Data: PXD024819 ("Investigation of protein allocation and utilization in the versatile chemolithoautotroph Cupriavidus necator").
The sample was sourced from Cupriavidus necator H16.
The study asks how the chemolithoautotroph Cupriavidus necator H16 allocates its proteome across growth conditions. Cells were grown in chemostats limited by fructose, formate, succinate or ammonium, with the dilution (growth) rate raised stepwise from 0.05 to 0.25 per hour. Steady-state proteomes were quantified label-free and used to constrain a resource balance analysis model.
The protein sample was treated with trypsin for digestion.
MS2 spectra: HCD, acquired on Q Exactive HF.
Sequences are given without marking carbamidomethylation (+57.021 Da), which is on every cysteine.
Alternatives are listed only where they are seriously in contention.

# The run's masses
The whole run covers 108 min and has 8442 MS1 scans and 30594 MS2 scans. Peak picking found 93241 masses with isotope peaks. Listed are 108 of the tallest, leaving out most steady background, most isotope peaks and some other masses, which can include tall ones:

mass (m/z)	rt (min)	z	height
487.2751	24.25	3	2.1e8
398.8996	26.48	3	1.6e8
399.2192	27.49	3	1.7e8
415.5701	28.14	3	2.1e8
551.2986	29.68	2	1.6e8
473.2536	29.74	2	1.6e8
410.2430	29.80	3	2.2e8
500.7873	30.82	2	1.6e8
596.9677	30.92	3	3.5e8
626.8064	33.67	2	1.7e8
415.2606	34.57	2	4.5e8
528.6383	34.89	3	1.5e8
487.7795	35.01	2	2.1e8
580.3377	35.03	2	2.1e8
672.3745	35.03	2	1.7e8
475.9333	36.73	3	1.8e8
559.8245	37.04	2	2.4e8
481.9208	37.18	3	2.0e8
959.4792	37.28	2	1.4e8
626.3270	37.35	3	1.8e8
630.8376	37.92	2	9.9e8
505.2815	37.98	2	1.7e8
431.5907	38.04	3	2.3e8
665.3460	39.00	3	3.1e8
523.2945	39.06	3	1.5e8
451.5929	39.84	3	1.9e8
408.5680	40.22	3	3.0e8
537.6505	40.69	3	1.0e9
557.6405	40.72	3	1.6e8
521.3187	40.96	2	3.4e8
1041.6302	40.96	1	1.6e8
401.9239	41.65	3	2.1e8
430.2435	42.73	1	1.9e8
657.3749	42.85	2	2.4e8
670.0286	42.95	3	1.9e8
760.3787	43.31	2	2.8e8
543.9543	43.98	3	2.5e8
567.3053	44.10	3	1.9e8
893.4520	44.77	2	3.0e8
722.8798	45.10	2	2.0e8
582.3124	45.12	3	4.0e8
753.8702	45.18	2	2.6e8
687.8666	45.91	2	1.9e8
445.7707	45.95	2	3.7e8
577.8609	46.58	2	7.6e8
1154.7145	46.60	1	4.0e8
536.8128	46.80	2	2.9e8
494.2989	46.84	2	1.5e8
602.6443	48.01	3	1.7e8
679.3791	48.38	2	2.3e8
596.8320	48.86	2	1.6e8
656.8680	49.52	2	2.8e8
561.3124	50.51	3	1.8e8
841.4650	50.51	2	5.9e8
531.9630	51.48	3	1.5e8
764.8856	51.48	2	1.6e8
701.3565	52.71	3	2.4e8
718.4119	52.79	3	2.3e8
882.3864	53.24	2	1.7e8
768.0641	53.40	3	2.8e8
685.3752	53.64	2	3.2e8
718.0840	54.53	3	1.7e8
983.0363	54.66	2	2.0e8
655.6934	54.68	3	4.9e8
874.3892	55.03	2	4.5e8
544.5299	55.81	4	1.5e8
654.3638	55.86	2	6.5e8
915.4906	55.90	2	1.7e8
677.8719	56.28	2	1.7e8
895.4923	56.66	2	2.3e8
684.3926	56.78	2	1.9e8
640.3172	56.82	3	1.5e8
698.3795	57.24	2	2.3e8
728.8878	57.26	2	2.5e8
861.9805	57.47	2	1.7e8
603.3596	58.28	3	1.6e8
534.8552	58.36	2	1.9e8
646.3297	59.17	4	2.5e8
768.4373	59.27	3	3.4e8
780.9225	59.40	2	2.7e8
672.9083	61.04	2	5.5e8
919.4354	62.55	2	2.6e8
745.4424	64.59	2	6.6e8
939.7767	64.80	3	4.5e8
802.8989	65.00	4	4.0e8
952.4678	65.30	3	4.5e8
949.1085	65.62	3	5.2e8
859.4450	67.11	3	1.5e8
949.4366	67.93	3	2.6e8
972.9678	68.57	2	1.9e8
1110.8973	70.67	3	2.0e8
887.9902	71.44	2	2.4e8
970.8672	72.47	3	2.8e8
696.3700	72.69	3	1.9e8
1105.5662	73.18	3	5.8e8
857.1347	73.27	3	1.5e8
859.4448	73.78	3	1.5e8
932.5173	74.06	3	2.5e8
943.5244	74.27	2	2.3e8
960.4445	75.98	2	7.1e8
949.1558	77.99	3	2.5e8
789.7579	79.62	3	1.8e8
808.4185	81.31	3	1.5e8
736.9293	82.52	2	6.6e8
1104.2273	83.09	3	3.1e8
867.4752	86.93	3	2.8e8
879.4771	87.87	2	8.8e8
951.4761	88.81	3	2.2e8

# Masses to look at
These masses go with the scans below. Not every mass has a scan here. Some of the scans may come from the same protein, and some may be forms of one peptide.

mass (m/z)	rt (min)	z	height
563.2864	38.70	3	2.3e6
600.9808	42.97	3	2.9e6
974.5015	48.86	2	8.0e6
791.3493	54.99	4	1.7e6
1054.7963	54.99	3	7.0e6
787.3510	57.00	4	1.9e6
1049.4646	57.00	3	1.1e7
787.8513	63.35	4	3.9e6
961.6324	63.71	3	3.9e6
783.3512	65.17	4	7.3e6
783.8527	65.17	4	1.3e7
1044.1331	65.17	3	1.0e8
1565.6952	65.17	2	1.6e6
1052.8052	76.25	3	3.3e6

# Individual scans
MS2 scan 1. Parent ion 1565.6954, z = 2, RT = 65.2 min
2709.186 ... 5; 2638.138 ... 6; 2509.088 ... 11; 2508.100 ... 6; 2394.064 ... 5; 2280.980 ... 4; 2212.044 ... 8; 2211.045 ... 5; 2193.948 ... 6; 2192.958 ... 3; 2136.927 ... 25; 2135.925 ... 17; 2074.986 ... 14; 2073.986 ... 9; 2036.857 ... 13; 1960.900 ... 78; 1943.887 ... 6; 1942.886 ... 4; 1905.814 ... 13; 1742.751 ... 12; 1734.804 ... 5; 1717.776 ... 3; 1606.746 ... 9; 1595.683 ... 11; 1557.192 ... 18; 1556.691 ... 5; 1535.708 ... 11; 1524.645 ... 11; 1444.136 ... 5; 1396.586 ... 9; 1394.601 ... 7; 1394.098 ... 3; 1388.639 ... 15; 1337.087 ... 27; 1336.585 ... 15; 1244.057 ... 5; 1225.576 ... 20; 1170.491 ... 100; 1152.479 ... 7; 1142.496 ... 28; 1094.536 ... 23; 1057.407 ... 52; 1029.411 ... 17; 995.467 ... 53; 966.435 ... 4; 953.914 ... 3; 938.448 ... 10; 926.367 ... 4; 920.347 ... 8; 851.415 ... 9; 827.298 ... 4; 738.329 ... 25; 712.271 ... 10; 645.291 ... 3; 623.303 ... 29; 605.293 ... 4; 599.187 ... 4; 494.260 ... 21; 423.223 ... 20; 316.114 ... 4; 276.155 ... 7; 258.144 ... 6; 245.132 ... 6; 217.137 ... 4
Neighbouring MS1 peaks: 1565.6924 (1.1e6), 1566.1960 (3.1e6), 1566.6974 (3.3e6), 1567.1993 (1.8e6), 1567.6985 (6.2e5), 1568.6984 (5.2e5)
Possible peptides:
1. MLVDGECDHLPEQAFYMVGSIDEAFEK (high)
Protein: ATP synthase subunit beta (atpD, Q0K5M7)
Labelled peaks:
2709.186 ... 5 = ?; 2638.138 ... 6 = ?; 2509.088 ... 11 = b22 M+1; 2508.100 ... 6 = b22; 2394.064 ... 5 = ?; 2280.980 ... 4 = ?; 2212.044 ... 8 = y19 M+1; 2211.045 ... 5 = y19; 2193.948 ... 6 = b19 M+1; 2192.958 ... 3 = b19; 2136.927 ... 25 = b18 M+1; 2135.925 ... 17 = b18; 2074.986 ... 14 = y18 M+1; 2073.986 ... 9 = y18; 2036.857 ... 13 = b17; 1960.900 ... 78 = y17; 1943.887 ... 6 = y17-NH3; 1942.886 ... 4 = y17-H2O; 1905.814 ... 13 = b16; 1742.751 ... 12 = b15; 1734.804 ... 5 = y15; 1717.776 ... 3 = y15-NH3; 1606.746 ... 9 = y14; 1595.683 ... 11 = b14; 1557.192 ... 18 = p-NH3²⁺; 1556.691 ... 5 = p-H2O²⁺; 1535.708 ... 11 = y13; 1524.645 ... 11 = b13; 1444.136 ... 5 = ?; 1396.586 ... 9 = b12; 1394.601 ... 7 = y24²⁺ M+1; 1394.098 ... 3 = y24²⁺; 1388.639 ... 15 = y12; 1337.087 ... 27 = y23²⁺ M+1; 1336.585 ... 15 = y23²⁺; 1244.057 ... 5 = ?; 1225.576 ... 20 = y11; 1170.491 ... 100 = b10; 1152.479 ... 7 = b10-H2O; 1142.496 ... 28 = a10; 1094.536 ... 23 = y10; 1057.407 ... 52 = b9; 1029.411 ... 17 = a9; 995.467 ... 53 = y9; 966.435 ... 4 = ?; 953.914 ... 3 = ?; 938.448 ... 10 = y8; 926.367 ... 4 = ?; 920.347 ... 8 = b8; 851.415 ... 9 = y7; 827.298 ... 4 = ?; 738.329 ... 25 = y6; 712.271 ... 10 = ?; 645.291 ... 3 = b6; 623.303 ... 29 = y5; 605.293 ... 4 = y5-H2O; 599.187 ... 4 = ?; 494.260 ... 21 = y4; 423.223 ... 20 = y3; 316.114 ... 4 = int DEA; 276.155 ... 7 = y2; 258.144 ... 6 = y2-H2O; 245.132 ... 6 = b2; 217.137 ... 4 = a2

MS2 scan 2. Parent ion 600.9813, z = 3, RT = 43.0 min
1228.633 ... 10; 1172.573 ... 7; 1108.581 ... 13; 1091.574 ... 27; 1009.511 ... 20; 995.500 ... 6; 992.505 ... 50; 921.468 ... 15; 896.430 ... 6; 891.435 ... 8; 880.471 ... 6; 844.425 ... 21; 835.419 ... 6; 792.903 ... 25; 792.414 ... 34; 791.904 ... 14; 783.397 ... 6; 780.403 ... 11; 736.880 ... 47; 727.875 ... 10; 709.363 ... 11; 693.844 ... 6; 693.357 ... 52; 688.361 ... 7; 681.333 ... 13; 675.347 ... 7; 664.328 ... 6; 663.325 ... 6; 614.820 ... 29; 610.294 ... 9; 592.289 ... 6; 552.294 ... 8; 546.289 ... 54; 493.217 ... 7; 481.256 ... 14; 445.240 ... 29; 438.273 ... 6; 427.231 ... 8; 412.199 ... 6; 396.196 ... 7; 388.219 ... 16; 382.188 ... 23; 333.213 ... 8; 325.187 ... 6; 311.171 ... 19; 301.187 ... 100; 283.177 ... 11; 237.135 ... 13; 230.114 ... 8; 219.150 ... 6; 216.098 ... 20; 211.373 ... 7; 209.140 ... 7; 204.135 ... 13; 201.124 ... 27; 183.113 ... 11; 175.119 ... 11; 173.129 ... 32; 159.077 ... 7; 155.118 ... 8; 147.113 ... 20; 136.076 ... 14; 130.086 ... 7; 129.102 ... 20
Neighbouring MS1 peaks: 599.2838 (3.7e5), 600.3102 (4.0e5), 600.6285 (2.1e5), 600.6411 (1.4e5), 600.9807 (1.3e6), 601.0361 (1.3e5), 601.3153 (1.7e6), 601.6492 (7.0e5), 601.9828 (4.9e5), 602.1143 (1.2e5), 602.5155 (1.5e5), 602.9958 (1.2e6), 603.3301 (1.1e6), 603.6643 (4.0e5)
Possible peptides:
1. LSQPFHVAEVFTGSPGK (high)
Protein: ATP synthase subunit beta (atpD, Q0K5M7)
Labelled peaks:
1228.633 ... 10 = y12; 1172.573 ... 7 = ?; 1108.581 ... 13 = b10; 1091.574 ... 27 = y11; 1009.511 ... 20 = b9; 995.500 ... 6 = ?; 992.505 ... 50 = y10; 921.468 ... 15 = y9; 896.430 ... 6 = ?; 891.435 ... 8 = ?; 880.471 ... 6 = b8; 844.425 ... 21 = y16²⁺; 835.419 ... 6 = y16-H2O²⁺; 792.903 ... 25 = ?; 792.414 ... 34 = ?; 791.904 ... 14 = y15-H2O²⁺; 783.397 ... 6 = ?; 780.403 ... 11 = ?; 736.880 ... 47 = y14²⁺; 727.875 ... 10 = y14-H2O²⁺; 709.363 ... 11 = ?; 693.844 ... 6 = ?; 693.357 ... 52 = y7; 688.361 ... 7 = y13²⁺; 681.333 ... 13 = int PFHVAE; 675.347 ... 7 = y7-H2O; 664.328 ... 6 = ?; 663.325 ... 6 = ?; 614.820 ... 29 = y12²⁺; 610.294 ... 9 = ?; 592.289 ... 6 = ?; 552.294 ... 8 = int PFHVA; 546.289 ... 54 = y6; 493.217 ... 7 = ?; 481.256 ... 14 = int PFHV; 445.240 ... 29 = y5; 438.273 ... 6 = ?; 427.231 ... 8 = y5-H2O; 412.199 ... 6 = ?; 396.196 ... 7 = ?; 388.219 ... 16 = y4; 382.188 ... 23 = int PFH; 333.213 ... 8 = ?; 325.187 ... 6 = ?; 311.171 ... 19 = b3-H2O; 301.187 ... 100 = y3; 283.177 ... 11 = y3-H2O; 237.135 ... 13 = int HV; 230.114 ... 8 = ?; 219.150 ... 6 = ?; 216.098 ... 20 = int SQ; 211.373 ... 7 = ?; 209.140 ... 7 = int HV-CO; 204.135 ... 13 = y2; 201.124 ... 27 = b2; 183.113 ... 11 = b2-H2O; 175.119 ... 11 = ?; 173.129 ... 32 = a2; 159.077 ... 7 = int TG; 155.118 ... 8 = ?; 147.113 ... 20 = y1; 136.076 ... 14 = ?; 130.086 ... 7 = y1-NH3; 129.102 ... 20 = y1-H2O

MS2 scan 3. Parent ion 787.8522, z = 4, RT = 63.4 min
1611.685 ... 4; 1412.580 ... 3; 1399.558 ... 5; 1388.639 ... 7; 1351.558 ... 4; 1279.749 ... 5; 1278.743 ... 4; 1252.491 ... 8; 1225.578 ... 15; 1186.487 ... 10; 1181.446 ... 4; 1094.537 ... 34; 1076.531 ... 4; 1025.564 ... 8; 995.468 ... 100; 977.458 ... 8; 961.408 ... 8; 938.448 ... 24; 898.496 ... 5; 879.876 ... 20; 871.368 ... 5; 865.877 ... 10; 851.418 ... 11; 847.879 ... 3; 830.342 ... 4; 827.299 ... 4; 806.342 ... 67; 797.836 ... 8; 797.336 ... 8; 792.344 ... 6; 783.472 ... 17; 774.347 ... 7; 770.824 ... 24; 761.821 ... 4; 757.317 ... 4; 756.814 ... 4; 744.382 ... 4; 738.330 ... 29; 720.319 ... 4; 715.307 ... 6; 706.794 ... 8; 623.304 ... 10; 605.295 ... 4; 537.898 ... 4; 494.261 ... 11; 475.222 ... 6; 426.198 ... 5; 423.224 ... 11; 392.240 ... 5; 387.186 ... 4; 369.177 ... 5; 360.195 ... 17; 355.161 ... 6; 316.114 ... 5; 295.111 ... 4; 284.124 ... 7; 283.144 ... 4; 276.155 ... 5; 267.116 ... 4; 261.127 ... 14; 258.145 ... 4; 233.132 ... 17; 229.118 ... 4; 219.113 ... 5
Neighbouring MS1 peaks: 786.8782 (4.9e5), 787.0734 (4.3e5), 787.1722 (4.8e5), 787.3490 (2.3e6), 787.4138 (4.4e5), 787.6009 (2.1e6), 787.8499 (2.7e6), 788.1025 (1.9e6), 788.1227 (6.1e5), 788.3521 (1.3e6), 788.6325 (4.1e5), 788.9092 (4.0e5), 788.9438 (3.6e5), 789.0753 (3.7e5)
Possible peptides:
1. M[Oxidation]LVDGECDHLPEQAFYMVGSIDEAFEK isolated at M+2 (high)
Protein: ATP synthase subunit beta (atpD, Q0K5M7)
Labelled peaks:
1611.685 ... 4 = b14; 1412.580 ... 3 = b12; 1399.558 ... 5 = ?; 1388.639 ... 7 = y12; 1351.558 ... 4 = ?; 1279.749 ... 5 = ?; 1278.743 ... 4 = ?; 1252.491 ... 8 = ?; 1225.578 ... 15 = y11; 1186.487 ... 10 = b10; 1181.446 ... 4 = ?; 1094.537 ... 34 = y10; 1076.531 ... 4 = y10-H2O; 1025.564 ... 8 = ?; 995.468 ... 100 = y9; 977.458 ... 8 = y9-H2O; 961.408 ... 8 = b16²⁺; 938.448 ... 24 = y8; 898.496 ... 5 = ?; 879.876 ... 20 = b15²⁺; 871.368 ... 5 = b15-NH3²⁺; 865.877 ... 10 = ?; 851.418 ... 11 = y7; 847.879 ... 3 = ?; 830.342 ... 4 = ?; 827.299 ... 4 = ?; 806.342 ... 67 = b14²⁺; 797.836 ... 8 = b14-NH3²⁺; 797.336 ... 8 = b14-H2O²⁺; 792.344 ... 6 = ?; 783.472 ... 17 = ?; 774.347 ... 7 = ?; 770.824 ... 24 = b13²⁺; 761.821 ... 4 = b13-H2O²⁺; 757.317 ... 4 = b7-CH4SO; 756.814 ... 4 = ?; 744.382 ... 4 = ?; 738.330 ... 29 = y6; 720.319 ... 4 = y6-H2O; 715.307 ... 6 = ?; 706.794 ... 8 = b12²⁺; 623.304 ... 10 = y5; 605.295 ... 4 = y5-H2O; 537.898 ... 4 = ?; 494.261 ... 11 = y4; 475.222 ... 6 = b4; 426.198 ... 5 = int PEQA; 423.224 ... 11 = y3; 392.240 ... 5 = ?; 387.186 ... 4 = ?; 369.177 ... 5 = ?; 360.195 ... 17 = b3; 355.161 ... 6 = int PEQ; 316.114 ... 5 = int DEA; 295.111 ... 4 = int YM; 284.124 ... 7 = ?; 283.144 ... 4 = ?; 276.155 ... 5 = y2; 267.116 ... 4 = int YM-CO; 261.127 ... 14 = b2; 258.145 ... 4 = y2-H2O; 233.132 ... 17 = a2; 229.118 ... 4 = int ID; 219.113 ... 5 = int AF

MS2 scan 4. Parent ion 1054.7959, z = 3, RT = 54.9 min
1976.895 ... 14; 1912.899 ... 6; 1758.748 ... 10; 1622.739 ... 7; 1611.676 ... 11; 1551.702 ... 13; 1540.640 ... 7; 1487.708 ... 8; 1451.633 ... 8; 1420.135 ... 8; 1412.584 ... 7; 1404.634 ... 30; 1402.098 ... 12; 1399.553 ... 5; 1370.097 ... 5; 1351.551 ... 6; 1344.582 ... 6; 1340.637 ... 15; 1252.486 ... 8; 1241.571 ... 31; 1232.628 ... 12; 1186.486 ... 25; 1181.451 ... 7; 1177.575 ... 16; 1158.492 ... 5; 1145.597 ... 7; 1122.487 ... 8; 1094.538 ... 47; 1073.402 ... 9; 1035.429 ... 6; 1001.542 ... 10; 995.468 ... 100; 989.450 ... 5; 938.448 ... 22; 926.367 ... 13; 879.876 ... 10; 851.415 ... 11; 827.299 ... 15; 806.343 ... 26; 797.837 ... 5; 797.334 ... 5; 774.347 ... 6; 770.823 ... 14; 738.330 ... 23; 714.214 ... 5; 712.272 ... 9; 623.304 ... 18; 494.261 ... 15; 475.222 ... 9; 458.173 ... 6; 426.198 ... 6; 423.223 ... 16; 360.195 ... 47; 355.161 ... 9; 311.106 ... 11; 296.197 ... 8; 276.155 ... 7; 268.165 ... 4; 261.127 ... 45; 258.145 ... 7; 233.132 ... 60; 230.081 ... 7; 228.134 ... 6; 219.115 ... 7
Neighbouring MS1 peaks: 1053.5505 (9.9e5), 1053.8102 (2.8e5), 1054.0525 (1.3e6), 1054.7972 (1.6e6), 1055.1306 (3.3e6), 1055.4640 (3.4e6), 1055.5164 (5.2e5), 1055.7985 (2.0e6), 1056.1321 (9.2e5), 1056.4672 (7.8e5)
Compared with scan 1, the neutral mass is about 31.99 Da heavier. Recurring here: scan 1's y3, y4, y5, y6, y7, y8, y9 and y10.
Possible peptides:
1. M[Oxidation]LVDGECDHLPEQAFYM[Oxidation]VGSIDEAFEK (high)
Protein: ATP synthase subunit beta (atpD, Q0K5M7)
Labelled peaks:
1976.895 ... 14 = y17; 1912.899 ... 6 = y17-CH4SO; 1758.748 ... 10 = b15; 1622.739 ... 7 = y14; 1611.676 ... 11 = b14; 1551.702 ... 13 = y13; 1540.640 ... 7 = b13; 1487.708 ... 8 = y13-CH4SO; 1451.633 ... 8 = y25²⁺; 1420.135 ... 8 = ?; 1412.584 ... 7 = b12; 1404.634 ... 30 = y12; 1402.098 ... 12 = y24²⁺; 1399.553 ... 5 = ?; 1370.097 ... 5 = y24-CH4SO²⁺; 1351.551 ... 6 = ?; 1344.582 ... 6 = y23²⁺; 1340.637 ... 15 = y12-CH4SO; 1252.486 ... 8 = ?; 1241.571 ... 31 = y11; 1232.628 ... 12 = ?; 1186.486 ... 25 = b10; 1181.451 ... 7 = ?; 1177.575 ... 16 = y11-CH4SO; 1158.492 ... 5 = a10; 1145.597 ... 7 = ?; 1122.487 ... 8 = b10-CH4SO; 1094.538 ... 47 = y10; 1073.402 ... 9 = b9; 1035.429 ... 6 = ?; 1001.542 ... 10 = ?; 995.468 ... 100 = y9; 989.450 ... 5 = ?; 938.448 ... 22 = y8; 926.367 ... 13 = ?; 879.876 ... 10 = b15²⁺; 851.415 ... 11 = y7; 827.299 ... 15 = ?; 806.343 ... 26 = b14²⁺; 797.837 ... 5 = b14-H2O²⁺ M+1; 797.334 ... 5 = b14-H2O²⁺; 774.347 ... 6 = ?; 770.823 ... 14 = b13²⁺; 738.330 ... 23 = y6; 714.214 ... 5 = ?; 712.272 ... 9 = ?; 623.304 ... 18 = y5; 494.261 ... 15 = y4; 475.222 ... 9 = b4; 458.173 ... 6 = int FYM[Oxidation]; 426.198 ... 6 = int PEQA; 423.223 ... 16 = y3; 360.195 ... 47 = b3; 355.161 ... 9 = int PEQ; 311.106 ... 11 = int YM[Oxidation]; 296.197 ... 8 = b3-CH4SO; 276.155 ... 7 = y2; 268.165 ... 4 = ?; 261.127 ... 45 = b2; 258.145 ... 7 = y2-H2O; 233.132 ... 60 = a2; 230.081 ... 7 = ?; 228.134 ... 6 = ?; 219.115 ... 7 = ?

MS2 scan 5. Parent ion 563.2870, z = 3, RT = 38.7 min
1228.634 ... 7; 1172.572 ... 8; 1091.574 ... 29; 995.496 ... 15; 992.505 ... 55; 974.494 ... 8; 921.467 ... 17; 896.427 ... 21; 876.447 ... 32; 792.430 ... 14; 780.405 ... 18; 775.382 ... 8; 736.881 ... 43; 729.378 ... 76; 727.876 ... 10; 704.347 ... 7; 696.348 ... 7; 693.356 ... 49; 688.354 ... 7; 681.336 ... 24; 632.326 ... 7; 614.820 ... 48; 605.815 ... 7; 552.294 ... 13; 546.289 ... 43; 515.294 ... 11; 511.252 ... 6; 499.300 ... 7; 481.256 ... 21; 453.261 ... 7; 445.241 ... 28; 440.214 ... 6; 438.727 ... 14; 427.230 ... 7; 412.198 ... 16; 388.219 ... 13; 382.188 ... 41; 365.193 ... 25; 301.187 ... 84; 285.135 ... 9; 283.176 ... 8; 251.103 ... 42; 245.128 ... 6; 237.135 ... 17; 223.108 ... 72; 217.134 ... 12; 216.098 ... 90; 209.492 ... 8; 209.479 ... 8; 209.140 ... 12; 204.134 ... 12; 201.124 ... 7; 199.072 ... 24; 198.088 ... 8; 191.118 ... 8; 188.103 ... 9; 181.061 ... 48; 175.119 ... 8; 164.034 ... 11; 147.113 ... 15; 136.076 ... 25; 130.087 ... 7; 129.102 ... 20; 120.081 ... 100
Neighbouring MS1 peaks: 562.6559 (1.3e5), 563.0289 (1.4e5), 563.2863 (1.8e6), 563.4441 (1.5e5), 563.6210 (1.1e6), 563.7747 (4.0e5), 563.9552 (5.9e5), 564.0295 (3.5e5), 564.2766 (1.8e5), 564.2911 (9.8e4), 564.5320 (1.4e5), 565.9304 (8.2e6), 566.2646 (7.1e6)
Compared with scan 2, this peptide measures about 113.08 Da lighter. Shared peaks include that scan's y7, y9, y10, y11, y12, y12²⁺, y13²⁺ and y14²⁺. Shifted by that mass: that scan's b9 to 896.427 (b8 here), b10 to 995.496 (b9 here).
Possible peptides:
1. SQPFHVAEVFTGSPGK (high)
Protein: ATP synthase subunit beta (atpD, Q0K5M7)
Labelled peaks:
1228.634 ... 7 = y12; 1172.572 ... 8 = ?; 1091.574 ... 29 = y11; 995.496 ... 15 = b9; 992.505 ... 55 = y10; 974.494 ... 8 = y10-H2O; 921.467 ... 17 = y9; 896.427 ... 21 = b8; 876.447 ... 32 = ?; 792.430 ... 14 = y8; 780.405 ... 18 = ?; 775.382 ... 8 = ?; 736.881 ... 43 = y14²⁺; 729.378 ... 76 = ?; 727.876 ... 10 = y14-H2O²⁺; 704.347 ... 7 = ?; 696.348 ... 7 = b6; 693.356 ... 49 = y7; 688.354 ... 7 = y13²⁺; 681.336 ... 24 = int PFHVAE; 632.326 ... 7 = ?; 614.820 ... 48 = y12²⁺; 605.815 ... 7 = y12-H2O²⁺; 552.294 ... 13 = int PFHVA; 546.289 ... 43 = y6; 515.294 ... 11 = ?; 511.252 ... 6 = ?; 499.300 ... 7 = ?; 481.256 ... 21 = int PFHV; 453.261 ... 7 = ?; 445.241 ... 28 = y5; 440.214 ... 6 = ?; 438.727 ... 14 = ?; 427.230 ... 7 = y5-H2O; 412.198 ... 16 = ?; 388.219 ... 13 = y4; 382.188 ... 41 = int PFH; 365.193 ... 25 = ?; 301.187 ... 84 = y3; 285.135 ... 9 = int FH; 283.176 ... 8 = y3-H2O; 251.103 ... 42 = ?; 245.128 ... 6 = int PF; 237.135 ... 17 = int HV; 223.108 ... 72 = ?; 217.134 ... 12 = int PF-CO; 216.098 ... 90 = b2; 209.492 ... 8 = ?; 209.479 ... 8 = ?; 209.140 ... 12 = int HV-CO; 204.134 ... 12 = y2; 201.124 ... 7 = ?; 199.072 ... 24 = b2-NH3; 198.088 ... 8 = b2-H2O; 191.118 ... 8 = ?; 188.103 ... 9 = a2; 181.061 ... 48 = ?; 175.119 ... 8 = ?; 164.034 ... 11 = ?; 147.113 ... 15 = y1; 136.076 ... 25 = ?; 130.087 ... 7 = y1-NH3; 129.102 ... 20 = y1-H2O; 120.081 ... 100 = Imm-F

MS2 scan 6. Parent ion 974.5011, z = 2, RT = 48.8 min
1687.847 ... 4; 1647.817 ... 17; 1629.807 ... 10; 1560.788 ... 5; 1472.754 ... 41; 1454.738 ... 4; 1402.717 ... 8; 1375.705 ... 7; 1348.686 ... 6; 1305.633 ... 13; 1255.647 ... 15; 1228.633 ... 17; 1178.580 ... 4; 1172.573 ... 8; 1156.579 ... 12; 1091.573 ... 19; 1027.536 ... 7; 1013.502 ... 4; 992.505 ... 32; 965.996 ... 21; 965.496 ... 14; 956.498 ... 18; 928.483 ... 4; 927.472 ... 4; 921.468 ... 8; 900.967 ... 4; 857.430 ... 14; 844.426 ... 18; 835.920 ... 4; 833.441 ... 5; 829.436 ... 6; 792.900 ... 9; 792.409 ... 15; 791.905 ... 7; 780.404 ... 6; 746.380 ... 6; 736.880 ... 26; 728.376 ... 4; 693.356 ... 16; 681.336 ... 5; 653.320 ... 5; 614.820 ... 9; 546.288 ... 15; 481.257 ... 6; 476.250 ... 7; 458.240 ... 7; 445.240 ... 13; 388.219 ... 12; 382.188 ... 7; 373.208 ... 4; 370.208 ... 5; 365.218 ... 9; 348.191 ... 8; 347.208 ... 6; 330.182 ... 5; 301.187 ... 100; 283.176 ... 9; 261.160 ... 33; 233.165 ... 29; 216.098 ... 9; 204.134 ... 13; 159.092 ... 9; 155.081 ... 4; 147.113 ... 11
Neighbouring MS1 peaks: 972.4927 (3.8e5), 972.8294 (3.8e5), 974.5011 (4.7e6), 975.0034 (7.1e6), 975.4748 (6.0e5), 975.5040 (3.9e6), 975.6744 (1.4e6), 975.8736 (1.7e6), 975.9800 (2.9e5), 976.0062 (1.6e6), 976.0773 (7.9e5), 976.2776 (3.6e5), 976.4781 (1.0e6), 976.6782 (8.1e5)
Relative to scan 2, the neutral mass is about 147.07 Da heavier. Shared peaks include scan 2's y7, y9, y10, y11, y12, y12²⁺, y14²⁺ and y16²⁺. Moved by the same mass: that scan's b2 to 348.191 (b3 here), b8 to 1027.536 (b9 here), b9 to 1156.579 (b10 here), b10 to 1255.647 (b11 here).
Possible peptides:
1. FLSQPFHVAEVFTGSPGK (high)
Protein: ATP synthase subunit beta (atpD, Q0K5M7)
Labelled peaks:
1687.847 ... 4 = y16; 1647.817 ... 17 = b15; 1629.807 ... 10 = b15-H2O; 1560.788 ... 5 = b14; 1472.754 ... 41 = y14; 1454.738 ... 4 = y14-H2O; 1402.717 ... 8 = b12; 1375.705 ... 7 = y13; 1348.686 ... 6 = ?; 1305.633 ... 13 = ?; 1255.647 ... 15 = b11; 1228.633 ... 17 = y12; 1178.580 ... 4 = ?; 1172.573 ... 8 = ?; 1156.579 ... 12 = b10; 1091.573 ... 19 = y11; 1027.536 ... 7 = b9; 1013.502 ... 4 = ?; 992.505 ... 32 = y10; 965.996 ... 21 = p-NH3²⁺; 965.496 ... 14 = p-H2O²⁺; 956.498 ... 18 = b8; 928.483 ... 4 = ?; 927.472 ... 4 = ?; 921.468 ... 8 = y9; 900.967 ... 4 = y17²⁺; 857.430 ... 14 = b7; 844.426 ... 18 = y16²⁺; 835.920 ... 4 = y16-NH3²⁺; 833.441 ... 5 = ?; 829.436 ... 6 = a7; 792.900 ... 9 = ?; 792.409 ... 15 = ?; 791.905 ... 7 = y15-H2O²⁺; 780.404 ... 6 = ?; 746.380 ... 6 = ?; 736.880 ... 26 = y14²⁺; 728.376 ... 4 = ?; 693.356 ... 16 = y7; 681.336 ... 5 = int PFHVAE; 653.320 ... 5 = ?; 614.820 ... 9 = y12²⁺; 546.288 ... 15 = y6; 481.257 ... 6 = int PFHV; 476.250 ... 7 = b4; 458.240 ... 7 = b4-H2O; 445.240 ... 13 = y5; 388.219 ... 12 = y4; 382.188 ... 7 = int PFH; 373.208 ... 4 = ?; 370.208 ... 5 = y4-H2O; 365.218 ... 9 = ?; 348.191 ... 8 = b3; 347.208 ... 6 = ?; 330.182 ... 5 = b3-H2O; 301.187 ... 100 = y3; 283.176 ... 9 = y3-H2O; 261.160 ... 33 = b2; 233.165 ... 29 = a2; 216.098 ... 9 = int SQ; 204.134 ... 13 = y2; 159.092 ... 9 = ?; 155.081 ... 4 = int PG; 147.113 ... 11 = y1

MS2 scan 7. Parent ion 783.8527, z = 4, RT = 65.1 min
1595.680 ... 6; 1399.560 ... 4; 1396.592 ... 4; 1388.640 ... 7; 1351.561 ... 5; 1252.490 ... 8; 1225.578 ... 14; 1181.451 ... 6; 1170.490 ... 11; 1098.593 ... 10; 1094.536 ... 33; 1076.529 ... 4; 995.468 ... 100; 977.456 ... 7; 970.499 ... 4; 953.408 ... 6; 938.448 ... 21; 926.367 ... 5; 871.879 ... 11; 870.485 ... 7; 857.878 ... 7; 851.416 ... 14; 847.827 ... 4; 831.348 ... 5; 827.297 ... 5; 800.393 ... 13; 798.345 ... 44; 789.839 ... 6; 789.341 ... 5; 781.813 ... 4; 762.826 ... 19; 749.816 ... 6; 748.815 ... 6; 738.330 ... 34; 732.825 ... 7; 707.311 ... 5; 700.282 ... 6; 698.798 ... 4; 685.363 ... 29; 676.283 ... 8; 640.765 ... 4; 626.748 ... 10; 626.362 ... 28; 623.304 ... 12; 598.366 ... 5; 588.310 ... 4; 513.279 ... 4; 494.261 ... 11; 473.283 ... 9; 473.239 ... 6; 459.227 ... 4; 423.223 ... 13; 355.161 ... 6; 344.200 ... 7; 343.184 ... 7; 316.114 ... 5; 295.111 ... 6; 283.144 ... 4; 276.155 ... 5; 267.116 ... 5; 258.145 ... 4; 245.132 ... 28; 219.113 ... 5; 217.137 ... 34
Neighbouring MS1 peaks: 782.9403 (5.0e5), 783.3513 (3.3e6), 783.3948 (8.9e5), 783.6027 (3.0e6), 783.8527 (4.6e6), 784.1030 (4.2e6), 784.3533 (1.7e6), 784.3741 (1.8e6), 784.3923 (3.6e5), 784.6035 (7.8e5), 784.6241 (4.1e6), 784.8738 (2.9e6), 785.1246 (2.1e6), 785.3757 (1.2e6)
Possible peptides:
1. MLVDGECDHLPEQAFYMVGSIDEAFEK isolated at M+2 (high)
Protein: ATP synthase subunit beta (atpD, Q0K5M7)
Labelled peaks:
1595.680 ... 6 = b14; 1399.560 ... 4 = ?; 1396.592 ... 4 = b12; 1388.640 ... 7 = y12; 1351.561 ... 5 = ?; 1252.490 ... 8 = ?; 1225.578 ... 14 = y11; 1181.451 ... 6 = ?; 1170.490 ... 11 = b10; 1098.593 ... 10 = ?; 1094.536 ... 33 = y10; 1076.529 ... 4 = y10-H2O; 995.468 ... 100 = y9; 977.456 ... 7 = y9-H2O; 970.499 ... 4 = ?; 953.408 ... 6 = b16²⁺; 938.448 ... 21 = y8; 926.367 ... 5 = ?; 871.879 ... 11 = b15²⁺; 870.485 ... 7 = ?; 857.878 ... 7 = ?; 851.416 ... 14 = y7; 847.827 ... 4 = ?; 831.348 ... 5 = ?; 827.297 ... 5 = ?; 800.393 ... 13 = ?; 798.345 ... 44 = b14²⁺; 789.839 ... 6 = b14-NH3²⁺; 789.341 ... 5 = b14-H2O²⁺; 781.813 ... 4 = ?; 762.826 ... 19 = b13²⁺; 749.816 ... 6 = ?; 748.815 ... 6 = ?; 738.330 ... 34 = y6; 732.825 ... 7 = ?; 707.311 ... 5 = ?; 700.282 ... 6 = ?; 698.798 ... 4 = b12²⁺; 685.363 ... 29 = ?; 676.283 ... 8 = ?; 640.765 ... 4 = ?; 626.748 ... 10 = ?; 626.362 ... 28 = ?; 623.304 ... 12 = y5; 598.366 ... 5 = ?; 588.310 ... 4 = ?; 513.279 ... 4 = ?; 494.261 ... 11 = y4; 473.283 ... 9 = ?; 473.239 ... 6 = ?; 459.227 ... 4 = b4; 423.223 ... 13 = y3; 355.161 ... 6 = int PEQ; 344.200 ... 7 = b3; 343.184 ... 7 = ?; 316.114 ... 5 = int DEA; 295.111 ... 6 = int YM; 283.144 ... 4 = ?; 276.155 ... 5 = y2; 267.116 ... 5 = int YM-CO; 258.145 ... 4 = y2-H2O; 245.132 ... 28 = b2; 219.113 ... 5 = int AF; 217.137 ... 34 = a2

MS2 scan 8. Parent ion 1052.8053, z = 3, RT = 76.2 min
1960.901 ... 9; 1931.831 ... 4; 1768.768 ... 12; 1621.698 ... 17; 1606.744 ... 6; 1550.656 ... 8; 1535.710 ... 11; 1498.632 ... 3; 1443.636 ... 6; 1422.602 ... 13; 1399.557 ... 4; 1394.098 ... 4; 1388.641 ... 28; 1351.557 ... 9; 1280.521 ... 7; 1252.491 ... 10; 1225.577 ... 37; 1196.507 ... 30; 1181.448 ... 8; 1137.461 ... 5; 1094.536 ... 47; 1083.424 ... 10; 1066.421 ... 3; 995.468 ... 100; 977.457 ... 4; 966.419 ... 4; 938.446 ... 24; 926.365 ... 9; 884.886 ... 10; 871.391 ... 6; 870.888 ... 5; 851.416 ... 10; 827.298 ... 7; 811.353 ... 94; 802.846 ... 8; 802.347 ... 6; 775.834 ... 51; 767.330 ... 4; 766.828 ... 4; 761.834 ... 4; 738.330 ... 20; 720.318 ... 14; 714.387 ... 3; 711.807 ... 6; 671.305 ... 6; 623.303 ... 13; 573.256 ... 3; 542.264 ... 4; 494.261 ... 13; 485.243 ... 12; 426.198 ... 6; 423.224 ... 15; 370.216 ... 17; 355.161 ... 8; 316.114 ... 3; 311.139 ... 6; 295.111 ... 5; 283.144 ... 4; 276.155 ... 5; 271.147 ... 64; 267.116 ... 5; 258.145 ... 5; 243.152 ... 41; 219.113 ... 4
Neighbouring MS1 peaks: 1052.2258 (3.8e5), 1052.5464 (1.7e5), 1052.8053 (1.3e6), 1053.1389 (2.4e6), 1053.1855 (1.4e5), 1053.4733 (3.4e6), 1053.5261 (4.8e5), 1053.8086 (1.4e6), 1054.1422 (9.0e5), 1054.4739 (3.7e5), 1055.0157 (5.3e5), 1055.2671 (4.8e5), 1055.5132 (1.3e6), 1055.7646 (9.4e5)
Against scan 1, this peptide measures about 26.02 Da heavier. Recurring here: scan 1's y9, y10, y11, y12, y13, y14, y17 and y24²⁺. Moved by the same mass: scan 1's b2 to 271.147, b6 to 671.305, b9 to 1083.424, b10 to 1196.507, b12 to 1422.602.
Possible peptides:
1. [Delta:H(2)C(2)]-MLVDGECDHLPEQAFYMVGSIDEAFEK (medium)
Protein: ATP synthase subunit beta (atpD, Q0K5M7), if the peptide is right
Labelled peaks:
1960.901 ... 9 = y17; 1931.831 ... 4 = b16; 1768.768 ... 12 = b15; 1621.698 ... 17 = b14; 1606.744 ... 6 = y14; 1550.656 ... 8 = b13; 1535.710 ... 11 = y13; 1498.632 ... 3 = ?; 1443.636 ... 6 = y25²⁺; 1422.602 ... 13 = b12; 1399.557 ... 4 = ?; 1394.098 ... 4 = y24²⁺; 1388.641 ... 28 = y12; 1351.557 ... 9 = ?; 1280.521 ... 7 = ?; 1252.491 ... 10 = ?; 1225.577 ... 37 = y11; 1196.507 ... 30 = b10; 1181.448 ... 8 = ?; 1137.461 ... 5 = ?; 1094.536 ... 47 = y10; 1083.424 ... 10 = b9; 1066.421 ... 3 = ?; 995.468 ... 100 = y9; 977.457 ... 4 = y9-H2O; 966.419 ... 4 = b16²⁺; 938.446 ... 24 = y8; 926.365 ... 9 = ?; 884.886 ... 10 = b15²⁺; 871.391 ... 6 = ?; 870.888 ... 5 = ?; 851.416 ... 10 = y7; 827.298 ... 7 = ?; 811.353 ... 94 = b14²⁺; 802.846 ... 8 = b14-NH3²⁺; 802.347 ... 6 = b14-H2O²⁺; 775.834 ... 51 = b13²⁺; 767.330 ... 4 = b13-H2O²⁺ M+1; 766.828 ... 4 = b13-H2O²⁺; 761.834 ... 4 = ?; 738.330 ... 20 = y6; 720.318 ... 14 = y6-H2O; 714.387 ... 3 = ?; 711.807 ... 6 = b12²⁺; 671.305 ... 6 = b6; 623.303 ... 13 = y5; 573.256 ... 3 = ?; 542.264 ... 4 = b5; 494.261 ... 13 = y4; 485.243 ... 12 = b4; 426.198 ... 6 = int PEQA; 423.224 ... 15 = y3; 370.216 ... 17 = b3; 355.161 ... 8 = int PEQ; 316.114 ... 3 = int DEA; 311.139 ... 6 = int FY; 295.111 ... 5 = int YM; 283.144 ... 4 = int FY-CO; 276.155 ... 5 = y2; 271.147 ... 64 = b2; 267.116 ... 5 = int YM-CO; 258.145 ... 5 = y2-H2O; 243.152 ... 41 = a2; 219.113 ... 4 = int AF

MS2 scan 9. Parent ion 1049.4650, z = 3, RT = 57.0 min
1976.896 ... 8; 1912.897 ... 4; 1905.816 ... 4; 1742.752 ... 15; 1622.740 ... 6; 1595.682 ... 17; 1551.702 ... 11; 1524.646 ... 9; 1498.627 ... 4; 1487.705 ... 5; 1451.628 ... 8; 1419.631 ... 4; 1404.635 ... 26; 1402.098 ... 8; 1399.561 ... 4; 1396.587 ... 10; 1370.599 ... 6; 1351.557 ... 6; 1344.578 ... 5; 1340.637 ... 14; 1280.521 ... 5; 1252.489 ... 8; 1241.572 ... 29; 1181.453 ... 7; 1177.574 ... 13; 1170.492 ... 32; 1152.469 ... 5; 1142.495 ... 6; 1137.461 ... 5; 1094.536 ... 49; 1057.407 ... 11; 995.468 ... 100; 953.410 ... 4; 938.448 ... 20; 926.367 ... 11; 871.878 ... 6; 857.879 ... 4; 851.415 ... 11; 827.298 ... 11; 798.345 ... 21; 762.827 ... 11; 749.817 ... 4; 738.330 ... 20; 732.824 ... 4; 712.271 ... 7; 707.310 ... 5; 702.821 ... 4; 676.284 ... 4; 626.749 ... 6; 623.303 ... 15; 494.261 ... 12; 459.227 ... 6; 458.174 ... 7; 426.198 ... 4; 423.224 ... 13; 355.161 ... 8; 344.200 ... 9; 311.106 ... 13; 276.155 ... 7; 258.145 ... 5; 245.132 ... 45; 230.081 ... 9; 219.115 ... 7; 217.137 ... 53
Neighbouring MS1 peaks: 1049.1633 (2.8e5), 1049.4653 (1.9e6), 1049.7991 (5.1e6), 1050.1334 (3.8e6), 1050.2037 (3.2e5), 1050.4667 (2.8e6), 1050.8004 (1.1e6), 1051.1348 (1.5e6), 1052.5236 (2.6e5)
Relative to scan 4, this peptide measures about 15.99 Da lighter. Shared peaks include that scan's y11, y12, y13, y14, y17, y23²⁺, y24²⁺ and y25²⁺. Moved by the same mass: scan 4's b2 to 245.132, b3 to 344.200, b4 to 459.227, b9 to 1057.407, b10 to 1170.492.
Possible peptides:
1. MLVDGECDHLPEQAFYM[Oxidation]VGSIDEAFEK (high)
Protein: ATP synthase subunit beta (atpD, Q0K5M7)
Labelled peaks:
1976.896 ... 8 = y17; 1912.897 ... 4 = y17-CH4SO; 1905.816 ... 4 = b16; 1742.752 ... 15 = b15; 1622.740 ... 6 = y14; 1595.682 ... 17 = b14; 1551.702 ... 11 = y13; 1524.646 ... 9 = b13; 1498.627 ... 4 = ?; 1487.705 ... 5 = y13-CH4SO; 1451.628 ... 8 = y25²⁺; 1419.631 ... 4 = y25-CH4SO²⁺; 1404.635 ... 26 = y12; 1402.098 ... 8 = y24²⁺; 1399.561 ... 4 = ?; 1396.587 ... 10 = b12; 1370.599 ... 6 = ?; 1351.557 ... 6 = ?; 1344.578 ... 5 = y23²⁺; 1340.637 ... 14 = y12-CH4SO; 1280.521 ... 5 = ?; 1252.489 ... 8 = ?; 1241.572 ... 29 = y11; 1181.453 ... 7 = ?; 1177.574 ... 13 = y11-CH4SO; 1170.492 ... 32 = b10; 1152.469 ... 5 = ?; 1142.495 ... 6 = a10; 1137.461 ... 5 = ?; 1094.536 ... 49 = y10; 1057.407 ... 11 = b9; 995.468 ... 100 = y9; 953.410 ... 4 = b16²⁺; 938.448 ... 20 = y8; 926.367 ... 11 = ?; 871.878 ... 6 = b15²⁺; 857.879 ... 4 = ?; 851.415 ... 11 = y7; 827.298 ... 11 = ?; 798.345 ... 21 = b14²⁺; 762.827 ... 11 = b13²⁺; 749.817 ... 4 = ?; 738.330 ... 20 = y6; 732.824 ... 4 = ?; 712.271 ... 7 = ?; 707.310 ... 5 = ?; 702.821 ... 4 = y12²⁺; 676.284 ... 4 = ?; 626.749 ... 6 = ?; 623.303 ... 15 = y5; 494.261 ... 12 = y4; 459.227 ... 6 = b4; 458.174 ... 7 = int FYM[Oxidation]; 426.198 ... 4 = int PEQA; 423.224 ... 13 = y3; 355.161 ... 8 = int PEQ; 344.200 ... 9 = b3; 311.106 ... 13 = int YM[Oxidation]; 276.155 ... 7 = y2; 258.145 ... 5 = y2-H2O; 245.132 ... 45 = b2; 230.081 ... 9 = ?; 219.115 ... 7 = ?; 217.137 ... 53 = a2

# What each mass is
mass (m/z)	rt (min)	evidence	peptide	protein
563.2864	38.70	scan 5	SQPFHVAEVFTGSPGK	atpD
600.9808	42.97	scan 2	LSQPFHVAEVFTGSPGK	atpD
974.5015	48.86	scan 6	FLSQPFHVAEVFTGSPGK	atpD
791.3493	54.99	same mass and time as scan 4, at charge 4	M[Oxidation]LVDGECDHLPEQAFYM[Oxidation]VGSIDEAFEK	atpD
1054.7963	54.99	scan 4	M[Oxidation]LVDGECDHLPEQAFYM[Oxidation]VGSIDEAFEK	atpD
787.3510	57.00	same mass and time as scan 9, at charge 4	MLVDGECDHLPEQAFYM[Oxidation]VGSIDEAFEK	atpD
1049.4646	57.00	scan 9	MLVDGECDHLPEQAFYM[Oxidation]VGSIDEAFEK	atpD
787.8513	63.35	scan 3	M[Oxidation]LVDGECDHLPEQAFYMVGSIDEAFEK isolated at M+2	atpD
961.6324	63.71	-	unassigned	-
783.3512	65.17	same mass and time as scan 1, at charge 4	MLVDGECDHLPEQAFYMVGSIDEAFEK	atpD
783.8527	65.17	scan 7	MLVDGECDHLPEQAFYMVGSIDEAFEK isolated at M+2	atpD
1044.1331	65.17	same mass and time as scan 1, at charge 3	MLVDGECDHLPEQAFYMVGSIDEAFEK	atpD
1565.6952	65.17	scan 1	MLVDGECDHLPEQAFYMVGSIDEAFEK	atpD
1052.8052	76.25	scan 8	[Delta:H(2)C(2)]-MLVDGECDHLPEQAFYMVGSIDEAFEK (uncertain)	atpD, if the peptide is right

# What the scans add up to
- Scans 1, 2, 3, 4, 5, 6, 7 and 9: 4 peptides of ATP synthase subunit beta (atpD, Q0K5M7). These scans cover residues 406-423 and 436-462 of its 467 residues. Scan 8 may belong here too.